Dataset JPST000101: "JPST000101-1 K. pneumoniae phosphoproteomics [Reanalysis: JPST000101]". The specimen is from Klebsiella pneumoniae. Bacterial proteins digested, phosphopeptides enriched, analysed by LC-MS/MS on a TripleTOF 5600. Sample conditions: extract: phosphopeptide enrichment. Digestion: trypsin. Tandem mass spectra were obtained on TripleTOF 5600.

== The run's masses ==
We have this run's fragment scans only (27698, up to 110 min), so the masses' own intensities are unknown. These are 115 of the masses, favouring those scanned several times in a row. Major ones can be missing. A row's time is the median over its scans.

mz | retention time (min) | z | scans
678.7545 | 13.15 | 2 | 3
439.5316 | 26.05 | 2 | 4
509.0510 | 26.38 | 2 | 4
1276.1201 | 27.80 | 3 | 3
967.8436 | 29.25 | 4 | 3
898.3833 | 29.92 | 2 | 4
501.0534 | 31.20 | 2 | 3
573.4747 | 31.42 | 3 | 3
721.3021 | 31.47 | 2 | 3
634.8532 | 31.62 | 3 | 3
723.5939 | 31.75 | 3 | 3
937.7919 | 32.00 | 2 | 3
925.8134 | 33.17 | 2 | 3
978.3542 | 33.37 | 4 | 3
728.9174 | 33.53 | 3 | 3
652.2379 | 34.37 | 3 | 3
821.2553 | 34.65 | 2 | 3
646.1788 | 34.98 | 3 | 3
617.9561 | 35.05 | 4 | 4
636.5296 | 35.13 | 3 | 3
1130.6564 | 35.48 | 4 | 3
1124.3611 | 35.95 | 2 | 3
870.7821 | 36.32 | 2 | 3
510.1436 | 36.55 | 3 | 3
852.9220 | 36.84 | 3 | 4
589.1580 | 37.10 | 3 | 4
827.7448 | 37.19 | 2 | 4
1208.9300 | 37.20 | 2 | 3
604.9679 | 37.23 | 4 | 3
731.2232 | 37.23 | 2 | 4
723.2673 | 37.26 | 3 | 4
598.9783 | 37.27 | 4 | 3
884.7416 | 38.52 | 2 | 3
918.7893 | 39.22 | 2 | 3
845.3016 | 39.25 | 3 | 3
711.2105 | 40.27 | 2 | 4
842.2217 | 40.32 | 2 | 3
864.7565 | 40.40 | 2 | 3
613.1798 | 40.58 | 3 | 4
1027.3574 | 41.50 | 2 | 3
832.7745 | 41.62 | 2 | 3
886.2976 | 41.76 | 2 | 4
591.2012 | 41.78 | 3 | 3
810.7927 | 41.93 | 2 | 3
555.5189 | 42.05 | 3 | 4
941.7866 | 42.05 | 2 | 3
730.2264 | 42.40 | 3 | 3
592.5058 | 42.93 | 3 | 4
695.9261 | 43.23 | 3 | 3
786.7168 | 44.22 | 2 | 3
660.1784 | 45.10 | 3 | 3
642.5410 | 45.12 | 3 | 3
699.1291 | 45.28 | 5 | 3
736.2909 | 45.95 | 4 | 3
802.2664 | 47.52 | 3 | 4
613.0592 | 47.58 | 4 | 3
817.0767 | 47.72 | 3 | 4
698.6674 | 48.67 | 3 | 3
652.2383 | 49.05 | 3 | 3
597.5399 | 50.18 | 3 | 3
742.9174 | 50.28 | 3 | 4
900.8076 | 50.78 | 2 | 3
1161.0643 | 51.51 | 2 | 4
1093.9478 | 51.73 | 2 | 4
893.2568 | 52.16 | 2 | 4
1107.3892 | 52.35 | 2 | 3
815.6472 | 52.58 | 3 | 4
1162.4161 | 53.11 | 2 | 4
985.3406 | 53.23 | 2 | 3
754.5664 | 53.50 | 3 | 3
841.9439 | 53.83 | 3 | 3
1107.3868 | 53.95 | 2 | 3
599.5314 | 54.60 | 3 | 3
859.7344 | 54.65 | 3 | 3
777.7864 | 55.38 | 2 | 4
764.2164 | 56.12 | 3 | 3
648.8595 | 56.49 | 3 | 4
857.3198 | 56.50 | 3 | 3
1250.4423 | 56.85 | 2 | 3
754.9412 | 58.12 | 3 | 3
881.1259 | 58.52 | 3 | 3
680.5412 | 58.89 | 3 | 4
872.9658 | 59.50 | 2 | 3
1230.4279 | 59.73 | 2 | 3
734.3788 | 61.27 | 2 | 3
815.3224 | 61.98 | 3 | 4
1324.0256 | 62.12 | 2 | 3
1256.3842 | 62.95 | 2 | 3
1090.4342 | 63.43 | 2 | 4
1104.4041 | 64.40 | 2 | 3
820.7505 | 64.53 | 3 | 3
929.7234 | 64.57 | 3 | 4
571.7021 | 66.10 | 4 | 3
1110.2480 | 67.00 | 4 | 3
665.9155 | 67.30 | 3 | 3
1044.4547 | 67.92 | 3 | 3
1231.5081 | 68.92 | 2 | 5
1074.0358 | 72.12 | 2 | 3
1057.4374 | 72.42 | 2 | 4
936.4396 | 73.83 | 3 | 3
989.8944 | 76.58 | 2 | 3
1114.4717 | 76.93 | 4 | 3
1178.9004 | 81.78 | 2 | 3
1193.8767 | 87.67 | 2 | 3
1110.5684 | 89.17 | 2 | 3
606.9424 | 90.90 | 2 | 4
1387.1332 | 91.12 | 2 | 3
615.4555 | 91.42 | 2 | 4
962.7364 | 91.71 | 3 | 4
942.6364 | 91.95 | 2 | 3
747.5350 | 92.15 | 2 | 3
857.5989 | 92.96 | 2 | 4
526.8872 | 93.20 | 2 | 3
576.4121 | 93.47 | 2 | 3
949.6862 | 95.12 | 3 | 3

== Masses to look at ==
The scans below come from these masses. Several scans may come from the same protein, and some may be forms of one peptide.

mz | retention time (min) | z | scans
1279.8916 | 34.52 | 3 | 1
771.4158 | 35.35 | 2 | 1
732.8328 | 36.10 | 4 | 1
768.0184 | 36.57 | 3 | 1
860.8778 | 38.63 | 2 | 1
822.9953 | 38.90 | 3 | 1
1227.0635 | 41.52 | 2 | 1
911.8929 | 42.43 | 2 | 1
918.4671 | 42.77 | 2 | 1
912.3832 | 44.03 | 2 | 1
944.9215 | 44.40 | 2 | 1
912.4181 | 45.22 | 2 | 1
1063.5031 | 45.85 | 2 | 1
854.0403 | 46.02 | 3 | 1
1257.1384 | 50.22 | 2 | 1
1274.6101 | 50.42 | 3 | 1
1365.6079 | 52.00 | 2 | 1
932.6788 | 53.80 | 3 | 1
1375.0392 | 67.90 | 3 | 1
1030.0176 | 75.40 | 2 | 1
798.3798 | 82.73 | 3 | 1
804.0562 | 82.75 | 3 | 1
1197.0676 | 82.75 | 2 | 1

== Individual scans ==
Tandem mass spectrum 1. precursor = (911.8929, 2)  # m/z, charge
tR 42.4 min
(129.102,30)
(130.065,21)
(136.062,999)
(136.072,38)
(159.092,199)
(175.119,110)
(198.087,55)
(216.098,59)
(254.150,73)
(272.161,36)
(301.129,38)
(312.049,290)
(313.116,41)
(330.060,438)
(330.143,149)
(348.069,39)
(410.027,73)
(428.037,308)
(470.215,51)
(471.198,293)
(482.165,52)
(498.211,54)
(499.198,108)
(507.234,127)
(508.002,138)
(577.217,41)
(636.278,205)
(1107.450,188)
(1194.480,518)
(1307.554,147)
Peak assignments: 175.119 = y1 +R; 507.234 = y5; 636.278 = y6 +E; 1107.450 = y11; 1194.480 = y12 +S; 1307.554 = y13 +L; 216.098 = b2 +QS; 330.143 = b3 +N; 198.087 = b2-H2O; 313.116 = b3-NH3; 498.211 = b4-H2O; 499.198 = b4-NH3; 159.092 = imm W
Top candidate: QSNWLSGQNGDEGGSMR
Probability correct: 99%

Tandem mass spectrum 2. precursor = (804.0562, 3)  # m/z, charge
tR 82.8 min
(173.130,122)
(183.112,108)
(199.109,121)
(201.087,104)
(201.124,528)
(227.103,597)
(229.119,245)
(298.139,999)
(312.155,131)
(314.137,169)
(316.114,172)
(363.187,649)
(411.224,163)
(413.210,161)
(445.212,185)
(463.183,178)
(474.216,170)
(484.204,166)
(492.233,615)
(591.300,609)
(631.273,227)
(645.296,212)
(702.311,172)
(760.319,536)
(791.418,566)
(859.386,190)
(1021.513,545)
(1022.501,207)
Peak assignments: 363.187 = y3 +SEK; 492.233 = y4 +E; 591.300 = y5 +V; 791.418 = y7 +TV; 1021.513 = y9 +TE; 484.204 = b5; 631.273 = b6 +F; 702.311 = b7 +A; 474.216 = y4-H2O; 173.130 = internal VT-CO; 183.112 = internal VT-H2O; 199.109 = internal PE-CO; 201.087 = internal EA; 201.124 = internal VT; 227.103 = internal PE; 229.119 = internal EV; 298.139 = internal PEA; 316.114 = internal AED; 445.212 = internal PEAF; 463.183 = internal FAED
Top candidate: ADPEAFAEDVIEVTETVVESEK picked at isotope +3
Probability correct: 85%

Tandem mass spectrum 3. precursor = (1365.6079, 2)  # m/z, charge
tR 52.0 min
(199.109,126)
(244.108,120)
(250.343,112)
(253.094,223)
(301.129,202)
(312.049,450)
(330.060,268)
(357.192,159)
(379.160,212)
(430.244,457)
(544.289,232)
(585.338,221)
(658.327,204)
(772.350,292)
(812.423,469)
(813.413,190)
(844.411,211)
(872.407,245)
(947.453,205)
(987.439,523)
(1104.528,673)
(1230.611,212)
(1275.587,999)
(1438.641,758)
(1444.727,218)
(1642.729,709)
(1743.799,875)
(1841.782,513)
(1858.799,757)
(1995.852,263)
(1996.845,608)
Peak assignments: 430.244 = y4; 544.289 = y5 +N; 658.327 = y6 +N; 1104.528 = y10; 1275.587 = y12 +GN; 1438.641 = y13 +Y; 1642.729 = y15 +GF; 1743.799 = y16 +T; 1858.799 = y17 +D; 1995.852 = y18 +H; 357.192 = b3 +LGW; 872.407 = b7; 987.439 = b8 +D; 1841.782 = y17-NH3; 844.411 = a7; 199.109 = internal PT; 244.108 = internal GW; 253.094 = internal HD; 301.129 = internal YH; 379.160 = internal SQY; 1996.845 = y18 isotope
Top candidate: LGWSQYHDTGFYGNGFQNNNGPTR
Probability correct: 90%

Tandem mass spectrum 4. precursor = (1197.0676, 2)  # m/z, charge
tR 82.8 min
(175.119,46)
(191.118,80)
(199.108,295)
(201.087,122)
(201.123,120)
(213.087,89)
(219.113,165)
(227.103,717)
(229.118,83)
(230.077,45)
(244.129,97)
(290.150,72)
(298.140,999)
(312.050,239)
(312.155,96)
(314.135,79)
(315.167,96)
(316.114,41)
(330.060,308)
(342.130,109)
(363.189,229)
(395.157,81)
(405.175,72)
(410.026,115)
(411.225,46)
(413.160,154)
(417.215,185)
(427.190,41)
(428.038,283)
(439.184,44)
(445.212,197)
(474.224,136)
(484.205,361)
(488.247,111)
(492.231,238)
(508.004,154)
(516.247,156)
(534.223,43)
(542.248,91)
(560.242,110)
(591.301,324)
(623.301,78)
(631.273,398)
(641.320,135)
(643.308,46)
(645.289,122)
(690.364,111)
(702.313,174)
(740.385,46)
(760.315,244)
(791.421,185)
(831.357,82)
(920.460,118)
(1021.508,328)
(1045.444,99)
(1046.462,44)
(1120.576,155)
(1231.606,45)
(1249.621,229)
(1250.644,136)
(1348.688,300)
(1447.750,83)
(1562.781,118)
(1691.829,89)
Peak assignments: 363.189 = y3 +SEK; 492.231 = y4 +E; 591.301 = y5 +V; 690.364 = y6 +V; 791.421 = y7 +T; 920.460 = y8 +E; 1021.508 = y9 +T; 1120.576 = y10 +V; 1249.621 = y11 +E; 1348.688 = y12 +V; 1447.750 = y13 +V; 1562.781 = y14 +D; 1691.829 = y15 +E; 484.205 = b5; 631.273 = b6 +F; 702.313 = b7 +A; 831.357 = b8 +E; 1045.444 = b10 +DV; 474.224 = y4-H2O; 1231.606 = y11-H2O; 395.157 = b4-H2O; 290.150 = internal AFA; 298.140 = internal PEA; 316.114 = internal AED; 342.130 = internal DPE; 445.212 = internal PEAF; 516.247 = internal PEAFA; 645.289 = internal PEAFAE
Top candidate: ADPEAFAEDVVEVTETVVESEK
Probability correct: 99%

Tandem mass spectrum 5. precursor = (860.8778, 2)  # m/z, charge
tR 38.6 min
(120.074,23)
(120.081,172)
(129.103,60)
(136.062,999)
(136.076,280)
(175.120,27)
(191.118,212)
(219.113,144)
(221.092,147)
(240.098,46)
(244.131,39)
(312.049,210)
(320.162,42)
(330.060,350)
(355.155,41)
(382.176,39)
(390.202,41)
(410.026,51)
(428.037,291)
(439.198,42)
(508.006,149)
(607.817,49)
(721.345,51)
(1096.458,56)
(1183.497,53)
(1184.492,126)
Peak assignments: 390.202 = y3 +QDK; 721.345 = y6 +TTE; 1096.458 = y9 +TC(+57.02)N; 1183.497 = y10 +S; 219.113 = b2 +AF; 382.176 = b3 +Y; 439.198 = b4 +G; 129.103 = y1-H2O; 244.131 = y2-H2O; 1184.492 = b11-H2O; 191.118 = a2; 320.162 = internal YGV; 120.081 = imm F; 136.076 = imm Y
Top candidate: AFYGVSTC(+57.02)NTTEQDK
Probability correct: 99%

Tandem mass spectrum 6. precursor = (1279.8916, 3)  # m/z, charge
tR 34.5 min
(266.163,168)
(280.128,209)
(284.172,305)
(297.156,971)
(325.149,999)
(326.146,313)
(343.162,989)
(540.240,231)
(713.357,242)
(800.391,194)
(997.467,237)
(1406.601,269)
Peak assignments: 284.172 = y2 +HK; 713.357 = y6; 800.391 = y7 +S; 343.162 = b3 +ENV; 266.163 = y2-H2O; 325.149 = b3-H2O; 326.146 = internal PNN; 540.240 = internal PNNVD
Top candidate: ENVAPNNVDNSQINSGSGGTTGSTM(+15.99)TQDNMSSNEVHK
Probability correct: 45%
Other candidates: ENVAPNNVDNSQINSGSGGTTGSTMTQDNM(+15.99)SSNEVHK (prob. 15%)

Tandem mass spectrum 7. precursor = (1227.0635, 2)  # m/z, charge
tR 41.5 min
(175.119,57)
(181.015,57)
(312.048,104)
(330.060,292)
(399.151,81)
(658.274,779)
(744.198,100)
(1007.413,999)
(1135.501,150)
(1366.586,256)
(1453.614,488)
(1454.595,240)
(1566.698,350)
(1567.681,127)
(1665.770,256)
Peak assignments: 175.119 = y1 +R; 658.274 = y5; 1007.413 = y8 +PHD; 1135.501 = y9 +K; 1366.586 = y11 +AC(+57.02); 1453.614 = y12 +S; 1566.698 = y13 +L; 1665.770 = y14 +V
Top candidate: LGSESWQVLSAC(+57.02)KPHDC(+57.02)GHER
Probability correct: 90%

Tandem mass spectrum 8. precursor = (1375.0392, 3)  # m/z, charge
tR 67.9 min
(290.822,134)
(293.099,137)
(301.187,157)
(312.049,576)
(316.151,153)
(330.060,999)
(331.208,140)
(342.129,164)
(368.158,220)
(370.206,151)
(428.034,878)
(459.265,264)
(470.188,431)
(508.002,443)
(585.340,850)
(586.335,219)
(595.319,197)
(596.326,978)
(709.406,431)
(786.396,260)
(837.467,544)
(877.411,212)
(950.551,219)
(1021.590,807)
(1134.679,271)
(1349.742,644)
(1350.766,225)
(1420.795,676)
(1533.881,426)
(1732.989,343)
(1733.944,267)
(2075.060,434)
Peak assignments: 331.208 = y3 +VGR; 459.265 = y4 +Q; 596.326 = y5 +H; 709.406 = y6 +L; 837.467 = y7 +Q; 950.551 = y8 +L; 1021.590 = y9 +A; 1134.679 = y10 +L; 1349.742 = y12 +SQ; 1420.795 = y13 +A; 1533.881 = y14 +L; 1732.989 = y16 +AQ; 368.158 = b4-H2O; 470.188 = b5-NH3; 342.129 = internal PED; 370.206 = internal QIQ; 595.319 = internal PQIQQ
Top candidate: QAADTPQIQQLQQQVEQNPEDAQLASQLALQLHQVGR picked at isotope +1
Probability correct: 80%
Other candidates: QAADTPEIQQLQQQVEQNPEDAQLASQLALQLHQVGR (prob. 10%)

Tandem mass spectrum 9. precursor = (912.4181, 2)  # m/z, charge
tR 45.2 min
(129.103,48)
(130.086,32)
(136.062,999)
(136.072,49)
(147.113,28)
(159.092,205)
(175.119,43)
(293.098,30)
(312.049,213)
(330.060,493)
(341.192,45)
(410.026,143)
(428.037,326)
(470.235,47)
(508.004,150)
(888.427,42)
Peak assignments: 147.113 = y1 +K; 341.192 = y3 +HG; 470.235 = y4 +E; 888.427 = y8; 129.103 = y1-H2O; 130.086 = y1-NH3; 159.092 = imm W
Top candidate: AEWSGEYISPYAEHGK
Probability correct: 90%

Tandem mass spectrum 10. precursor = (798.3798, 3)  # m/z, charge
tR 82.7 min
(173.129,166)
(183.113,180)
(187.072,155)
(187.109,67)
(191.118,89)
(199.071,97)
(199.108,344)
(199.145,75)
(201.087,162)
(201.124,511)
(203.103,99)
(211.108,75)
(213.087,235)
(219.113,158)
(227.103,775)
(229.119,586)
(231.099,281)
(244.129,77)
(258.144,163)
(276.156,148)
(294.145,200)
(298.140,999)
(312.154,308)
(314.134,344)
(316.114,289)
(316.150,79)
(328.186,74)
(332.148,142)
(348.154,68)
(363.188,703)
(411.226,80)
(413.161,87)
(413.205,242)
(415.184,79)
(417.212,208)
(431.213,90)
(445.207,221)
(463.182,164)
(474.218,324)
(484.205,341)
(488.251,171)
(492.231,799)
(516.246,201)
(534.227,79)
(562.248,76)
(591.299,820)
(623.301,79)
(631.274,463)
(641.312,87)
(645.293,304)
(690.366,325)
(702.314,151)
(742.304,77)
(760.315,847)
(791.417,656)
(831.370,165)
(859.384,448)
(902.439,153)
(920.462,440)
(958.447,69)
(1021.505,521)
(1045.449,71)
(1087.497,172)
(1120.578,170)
The same neutral mass as scan 4, in a different charge state and at about the same time. The peaks in common include scan 4's y3, y4, y5, y6, y7, y8, y9 and y10.
Peak assignments: 276.156 = y2 +EK; 363.188 = y3 +S; 492.231 = y4 +E; 591.299 = y5 +V; 690.366 = y6 +V; 791.417 = y7 +T; 920.462 = y8 +E; 1021.505 = y9 +T; 1120.578 = y10 +V; 187.072 = b2 +AD; 484.205 = b5 +PEA; 631.274 = b6 +F; 702.314 = b7 +A; 1045.449 = b10 +EDV; 258.144 = y2-H2O; 474.218 = y4-H2O; 902.439 = y8-H2O; 298.140 = internal PEA; 314.134 = internal TET-H2O; 316.114 = internal AED; 316.150 = internal VES; 328.186 = internal VVE; 332.148 = internal TET; 348.154 = internal EAF; 415.184 = internal AEDV; 431.213 = internal VTET; 445.207 = internal PEAF; 463.182 = internal FAED; 516.246 = internal PEAFA; 645.293 = internal PEAFAE
Top candidate: ADPEAFAEDVVEVTETVVESEK
Probability correct: 99%

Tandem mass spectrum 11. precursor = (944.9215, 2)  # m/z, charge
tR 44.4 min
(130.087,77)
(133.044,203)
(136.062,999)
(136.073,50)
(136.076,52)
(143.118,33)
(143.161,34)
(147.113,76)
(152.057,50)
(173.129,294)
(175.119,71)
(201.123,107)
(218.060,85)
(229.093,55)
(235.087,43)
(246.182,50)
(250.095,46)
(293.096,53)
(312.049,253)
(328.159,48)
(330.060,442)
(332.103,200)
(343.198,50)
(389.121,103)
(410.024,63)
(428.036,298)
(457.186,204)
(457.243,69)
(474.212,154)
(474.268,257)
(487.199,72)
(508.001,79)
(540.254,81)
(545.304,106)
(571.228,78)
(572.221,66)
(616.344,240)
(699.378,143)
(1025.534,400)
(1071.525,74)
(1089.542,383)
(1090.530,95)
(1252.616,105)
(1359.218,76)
Peak assignments: 147.113 = y1 +K; 246.182 = y2 +V; 474.268 = y4 +NN; 545.304 = y5 +A; 616.344 = y6 +A; 201.123 = b2 +TV; 130.087 = y1-NH3; 343.198 = y3-NH3; 457.243 = y4-NH3; 699.378 = y7-CH4SO; 1089.542 = y11-H3PO4; 571.228 = b6-H2O; 173.129 = a2; 229.093 = internal GNG; 328.159 = internal NNV; 332.103 = internal C(+57.02)GN; 389.121 = internal C(+57.02)GNG; 133.044 = imm C(cam)
Top candidate: TVC(+57.02)GNGIGS(+79.97)SLM(+15.99)AANNVK
Probability correct: 55%
Other candidates: TVC(+57.02)GNGIGSS(+79.97)LM(+15.99)AANNVK (prob. 35%)

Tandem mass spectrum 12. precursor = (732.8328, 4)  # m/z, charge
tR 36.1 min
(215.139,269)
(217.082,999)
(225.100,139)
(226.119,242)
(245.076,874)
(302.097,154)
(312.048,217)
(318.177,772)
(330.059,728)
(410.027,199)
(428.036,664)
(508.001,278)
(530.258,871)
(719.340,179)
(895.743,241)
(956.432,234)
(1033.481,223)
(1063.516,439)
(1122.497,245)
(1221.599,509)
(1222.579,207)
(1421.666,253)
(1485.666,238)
Peak assignments: 318.177 = y3 +GNK; 530.258 = y5 +PD; 1063.516 = y9; 1221.599 = y11 +SA; 245.076 = b2 +DE; 302.097 = b3 +G; 217.082 = a2; 225.100 = internal HS; 226.119 = internal PQ
Top candidate: DEGGPGHRPQYGDGFHSAYVRDPDGNK
Probability correct: 60%

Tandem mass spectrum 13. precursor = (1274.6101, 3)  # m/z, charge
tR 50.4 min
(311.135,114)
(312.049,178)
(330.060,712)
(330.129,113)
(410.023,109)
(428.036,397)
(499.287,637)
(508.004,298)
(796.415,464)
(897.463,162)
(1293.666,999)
Peak assignments: 499.287 = y5; 796.415 = y8 +PAE; 897.463 = y9 +T; 1293.666 = y13; 311.135 = b3-H2O; 330.129 = internal AEE
Top candidate: EQAQETETEQKVEEQQAVAEEIPAVETPAEPSAPK picked at isotope +1
Probability correct: 25%
Other candidates: EQ(+0.98)AQETETEQKVEEQQAVAEEIPAVETPAEPSAPK (prob. 10%); EQAQETETEQKVEEQQ(+0.98)AVAEEIPAVETPAEPSAPK (prob. 5%); EQAQETETEQKVEEQ(+0.98)QAVAEEIPAVETPAEPSAPK (prob. 5%)

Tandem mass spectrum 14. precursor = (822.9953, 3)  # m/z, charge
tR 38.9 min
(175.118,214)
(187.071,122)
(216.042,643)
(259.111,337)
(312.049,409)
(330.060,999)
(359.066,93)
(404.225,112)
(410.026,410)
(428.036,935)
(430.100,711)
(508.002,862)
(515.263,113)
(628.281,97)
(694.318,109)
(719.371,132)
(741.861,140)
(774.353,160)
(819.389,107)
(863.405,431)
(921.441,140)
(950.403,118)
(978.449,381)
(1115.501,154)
Peak assignments: 175.118 = y1 +R; 404.225 = y4 +SAA; 719.371 = y7 +SVE; 921.441 = y9 +SD; 978.449 = y10 +G; 1115.501 = y11 +H; 694.318 = y14 2+ +NGT; 187.071 = b2 +AD; 430.100 = b3 +Y(+79.97); 515.263 = y5-H2O; 628.281 = y13-H2O 2+; 216.042 = imm Y(ph)
Top candidate: ADY(+79.97)ADSFTENGTHGSDSVESAAR
Probability correct: 85%

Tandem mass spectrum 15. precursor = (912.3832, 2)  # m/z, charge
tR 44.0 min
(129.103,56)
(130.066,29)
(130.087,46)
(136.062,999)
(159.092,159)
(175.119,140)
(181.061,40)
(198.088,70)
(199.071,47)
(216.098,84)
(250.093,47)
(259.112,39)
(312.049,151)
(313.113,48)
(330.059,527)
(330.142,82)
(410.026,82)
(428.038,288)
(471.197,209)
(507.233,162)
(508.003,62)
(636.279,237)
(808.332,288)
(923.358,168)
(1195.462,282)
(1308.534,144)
Relative to scan 1, the neutral mass is about 0.98 Da heavier. Recurring here: that scan's b2, b3, y1, y5 and y6. Shifted by that mass: that scan's y12 to 1195.462, y13 to 1308.534.
Peak assignments: 175.119 = y1 +R; 507.233 = y5; 636.279 = y6 +E; 808.332 = y8 +GD; 923.358 = y9 +N(+0.98); 1195.462 = y12 +SGQ; 1308.534 = y13 +L; 216.098 = b2 +QS; 330.142 = b3 +N; 198.088 = b2-H2O; 199.071 = b2-NH3; 313.113 = b3-NH3; 159.092 = imm W
Top candidate: QSNWLSGQN(+0.98)GDEGGSMR
Probability correct: 99%

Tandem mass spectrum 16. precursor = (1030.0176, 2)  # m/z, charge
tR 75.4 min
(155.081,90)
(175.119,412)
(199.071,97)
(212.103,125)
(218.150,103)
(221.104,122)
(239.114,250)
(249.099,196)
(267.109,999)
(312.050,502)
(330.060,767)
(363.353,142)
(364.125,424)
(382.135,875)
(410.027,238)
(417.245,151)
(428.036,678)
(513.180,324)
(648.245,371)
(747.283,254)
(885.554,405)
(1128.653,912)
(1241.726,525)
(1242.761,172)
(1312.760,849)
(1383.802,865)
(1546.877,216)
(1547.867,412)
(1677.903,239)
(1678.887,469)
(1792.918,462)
Peak assignments: 175.119 = y1 +R; 417.245 = y3 +LE; 885.554 = y7; 1128.653 = y9 +NE; 1241.726 = y10 +I; 1312.760 = y11 +A; 1383.802 = y12 +A; 1546.877 = y13 +Y; 1677.903 = y14 +M; 1792.918 = y15 +D; 267.109 = b2 +HE; 382.135 = b3 +D; 513.180 = b4 +M; 747.283 = b6 +YA; 249.099 = b2-H2O; 364.125 = b3-H2O; 239.114 = a2
Top candidate: HEDMYAAINELINKLER
Probability correct: 99%

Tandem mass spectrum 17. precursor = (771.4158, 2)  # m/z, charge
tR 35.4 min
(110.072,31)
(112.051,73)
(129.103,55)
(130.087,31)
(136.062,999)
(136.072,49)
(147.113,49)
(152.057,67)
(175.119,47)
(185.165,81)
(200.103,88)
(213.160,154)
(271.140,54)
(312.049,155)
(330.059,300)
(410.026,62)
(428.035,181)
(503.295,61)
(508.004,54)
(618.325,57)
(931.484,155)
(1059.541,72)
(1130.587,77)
Peak assignments: 147.113 = y1 +K; 503.295 = y4 +AER; 618.325 = y5 +D; 931.484 = y8 +AEI; 1059.541 = y9 +Q; 1130.587 = y10 +A; 213.160 = b2 +IV; 129.103 = y1-H2O; 130.087 = y1-NH3; 185.165 = a2; 271.140 = internal AQA
Top candidate: IVAQAQAEIDAERK
Probability correct: 99%

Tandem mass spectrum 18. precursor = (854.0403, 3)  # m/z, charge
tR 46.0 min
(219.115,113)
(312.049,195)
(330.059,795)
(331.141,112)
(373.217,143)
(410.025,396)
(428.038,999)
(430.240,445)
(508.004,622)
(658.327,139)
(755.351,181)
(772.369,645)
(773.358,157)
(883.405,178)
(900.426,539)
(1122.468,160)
Peak assignments: 373.217 = y3 +PTR; 430.240 = y4 +G; 658.327 = y6 +NN; 772.369 = y7 +N; 900.426 = y8 +Q; 1122.468 = b9; 883.405 = y8-NH3
Top candidate: WSQYHDTGFYGNGFQNNNGPTR
Probability correct: 90%

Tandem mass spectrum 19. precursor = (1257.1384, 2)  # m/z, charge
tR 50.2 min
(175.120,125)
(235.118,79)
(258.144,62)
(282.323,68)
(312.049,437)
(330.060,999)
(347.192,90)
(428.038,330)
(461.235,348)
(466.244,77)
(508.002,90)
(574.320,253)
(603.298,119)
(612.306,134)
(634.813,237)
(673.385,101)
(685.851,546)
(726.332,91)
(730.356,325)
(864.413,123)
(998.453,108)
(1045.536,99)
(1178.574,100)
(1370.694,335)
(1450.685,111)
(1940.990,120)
Peak assignments: 347.192 = y3 +AEK; 461.235 = y4 +N; 574.320 = y5 +L; 673.385 = y6 +V; 466.244 = b4; 730.356 = b6 +YT; 1178.574 = b10; 726.332 = b13 2+ +TGD; 864.413 = b15 2+ +YI; 258.144 = y2-H2O; 1045.536 = b9-H2O
Top candidate: HKAEYTPHVDTGDYIIVLNAEK
Probability correct: 90%

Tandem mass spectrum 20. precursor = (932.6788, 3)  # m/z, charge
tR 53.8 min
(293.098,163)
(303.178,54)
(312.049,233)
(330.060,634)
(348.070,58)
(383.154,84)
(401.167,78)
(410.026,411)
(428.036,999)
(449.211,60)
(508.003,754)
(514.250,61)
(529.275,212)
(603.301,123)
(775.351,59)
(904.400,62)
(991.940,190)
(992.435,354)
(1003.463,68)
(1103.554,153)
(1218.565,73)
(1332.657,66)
Peak assignments: -
Top candidate: no reliable match

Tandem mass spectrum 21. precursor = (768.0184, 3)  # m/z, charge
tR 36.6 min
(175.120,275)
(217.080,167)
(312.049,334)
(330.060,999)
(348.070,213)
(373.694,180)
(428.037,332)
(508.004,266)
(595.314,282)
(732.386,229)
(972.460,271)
Peak assignments: 175.120 = y1 +R; 595.314 = y5; 732.386 = y6 +H; 972.460 = y17 2+; 217.080 = a2
Top candidate: DEGGPGHRPQYGDGFHSAYVR
Probability correct: 60%

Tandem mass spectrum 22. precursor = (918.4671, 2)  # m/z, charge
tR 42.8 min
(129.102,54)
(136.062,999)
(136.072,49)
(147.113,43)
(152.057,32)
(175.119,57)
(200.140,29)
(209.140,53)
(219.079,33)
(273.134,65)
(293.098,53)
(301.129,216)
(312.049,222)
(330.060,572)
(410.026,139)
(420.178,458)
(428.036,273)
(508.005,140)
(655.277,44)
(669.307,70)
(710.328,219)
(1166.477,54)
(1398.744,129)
Peak assignments: 147.113 = y1 +K; 1398.744 = y13; 301.129 = b2 +HY; 1166.477 = b10; 129.102 = y1-H2O; 420.178 = b3-H2O; 273.134 = a2
Top candidate: HYHPEDATTNPSLLLK
Probability correct: 90%

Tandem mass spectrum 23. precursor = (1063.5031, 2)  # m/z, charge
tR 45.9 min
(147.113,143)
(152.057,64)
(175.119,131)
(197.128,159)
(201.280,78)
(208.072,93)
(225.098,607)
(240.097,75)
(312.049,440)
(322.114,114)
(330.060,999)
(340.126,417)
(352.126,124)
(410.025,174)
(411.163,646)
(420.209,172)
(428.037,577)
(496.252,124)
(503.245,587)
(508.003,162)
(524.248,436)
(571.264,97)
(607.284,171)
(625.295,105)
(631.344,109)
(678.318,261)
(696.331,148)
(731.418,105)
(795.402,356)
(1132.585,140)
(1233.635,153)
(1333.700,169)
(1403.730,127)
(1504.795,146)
Peak assignments: 147.113 = y1 +K; 420.209 = y4 +SGE; 225.098 = b2 +SH; 340.126 = b3 +D; 411.163 = b4 +A; 524.248 = b5 +L; 625.295 = b6 +T; 696.331 = b7 +A; 795.402 = b8 +V; 503.245 = y5-H3PO4; 631.344 = y6-H3PO4; 1132.585 = y11-H3PO4; 1233.635 = y12-H3PO4; 1403.730 = y14-H3PO4; 1504.795 = y15-H3PO4; 322.114 = b3-H2O; 607.284 = b6-H2O; 678.318 = b7-H2O; 496.252 = a5
Top candidate: SHDALTAVTSLSVDKT(+79.97)SGEK
Probability correct: 65%
Other candidates: SHDALTAVTSLSVDKTS(+79.97)GEK (prob. 15%); SHDALTAVTSLS(+79.97)VDKTSGEK (prob. 10%); SHDALTAVTS(+79.97)LSVDKTSGEK (prob. 5%)

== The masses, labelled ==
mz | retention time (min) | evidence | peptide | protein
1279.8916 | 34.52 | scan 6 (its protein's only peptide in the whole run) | ENVAPNNVDNSQINSGSGGTTGSTM(+15.99)TQDNMSSNEVHK (only a guess) | Putative homeobox protein (A0A1B2ZHX9), if the peptide is right (rests on one peptide)
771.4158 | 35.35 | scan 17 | IVAQAQAEIDAERK | atpF
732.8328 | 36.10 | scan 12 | DEGGPGHRPQYGDGFHSAYVRDPDGNK (uncertain) | Lactoylglutathione lyase (A0A3S4GVM9), if the peptide is right
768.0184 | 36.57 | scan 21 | DEGGPGHRPQYGDGFHSAYVR (uncertain) | Lactoylglutathione lyase (A0A3S4GVM9), if the peptide is right
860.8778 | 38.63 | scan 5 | AFYGVSTC(+57.02)NTTEQDK | phoC
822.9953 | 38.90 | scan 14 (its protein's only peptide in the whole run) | ADY(+79.97)ADSFTENGTHGSDSVESAAR | ndk (rests on one peptide)
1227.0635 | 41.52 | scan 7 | LGSESWQVLSAC(+57.02)KPHDC(+57.02)GHER | ivy
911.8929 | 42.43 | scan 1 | QSNWLSGQNGDEGGSMR | Membrane protein (A0A8D6JP39)
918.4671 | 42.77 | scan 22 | HYHPEDATTNPSLLLK | Transaldolase (A0A377W202)
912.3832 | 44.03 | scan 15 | QSNWLSGQN(+0.98)GDEGGSMR | Membrane protein (A0A8D6JP39)
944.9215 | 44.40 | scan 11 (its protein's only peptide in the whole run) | TVC(+57.02)GNGIGS(+79.97)SLM(+15.99)AANNVK (site uncertain) | PTS sugar transporter subunit IIB (A0A927DLH6) (rests on one peptide)
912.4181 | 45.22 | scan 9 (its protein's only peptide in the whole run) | AEWSGEYISPYAEHGK | metJ (rests on one peptide)
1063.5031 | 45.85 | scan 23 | SHDALTAVTSLSVDKT(+79.97)SGEK (site uncertain) | rpmF
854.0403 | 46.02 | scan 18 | WSQYHDTGFYGNGFQNNNGPTR | ompA
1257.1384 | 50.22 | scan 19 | HKAEYTPHVDTGDYIIVLNAEK | rplM
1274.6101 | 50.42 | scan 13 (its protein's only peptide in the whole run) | EQAQETETEQKVEEQQAVAEEIPAVETPAEPSAPK picked at isotope +1 (only a guess) | Signal recognition particle-docking protein FtsY (A0A377U6X1), if the peptide is right (rests on one peptide)
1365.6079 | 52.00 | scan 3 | LGWSQYHDTGFYGNGFQNNNGPTR | ompA
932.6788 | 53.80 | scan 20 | unknown | -
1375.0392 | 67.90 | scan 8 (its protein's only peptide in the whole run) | QAADTPQIQQLQQQVEQNPEDAQLASQLALQLHQVGR picked at isotope +1 (uncertain) | ybbN, if the peptide is right (rests on one peptide)
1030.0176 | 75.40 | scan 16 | HEDMYAAINELINKLER | raiA
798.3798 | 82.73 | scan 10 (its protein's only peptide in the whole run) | ADPEAFAEDVVEVTETVVESEK | Signal recognition particle-docking protein FtsY (A0A377U6X1) (rests on one peptide)
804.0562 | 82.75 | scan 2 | ADPEAFAEDVIEVTETVVESEK picked at isotope +3 | -
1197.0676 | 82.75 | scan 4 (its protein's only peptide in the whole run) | ADPEAFAEDVVEVTETVVESEK | Signal recognition particle-docking protein FtsY (A0A377U6X1) (rests on one peptide)

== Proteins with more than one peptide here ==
- Scans 3 and 18: 2 peptides of Outer membrane protein A (ompA, P24017). These scans cover residues 22-45 of its 344 residues.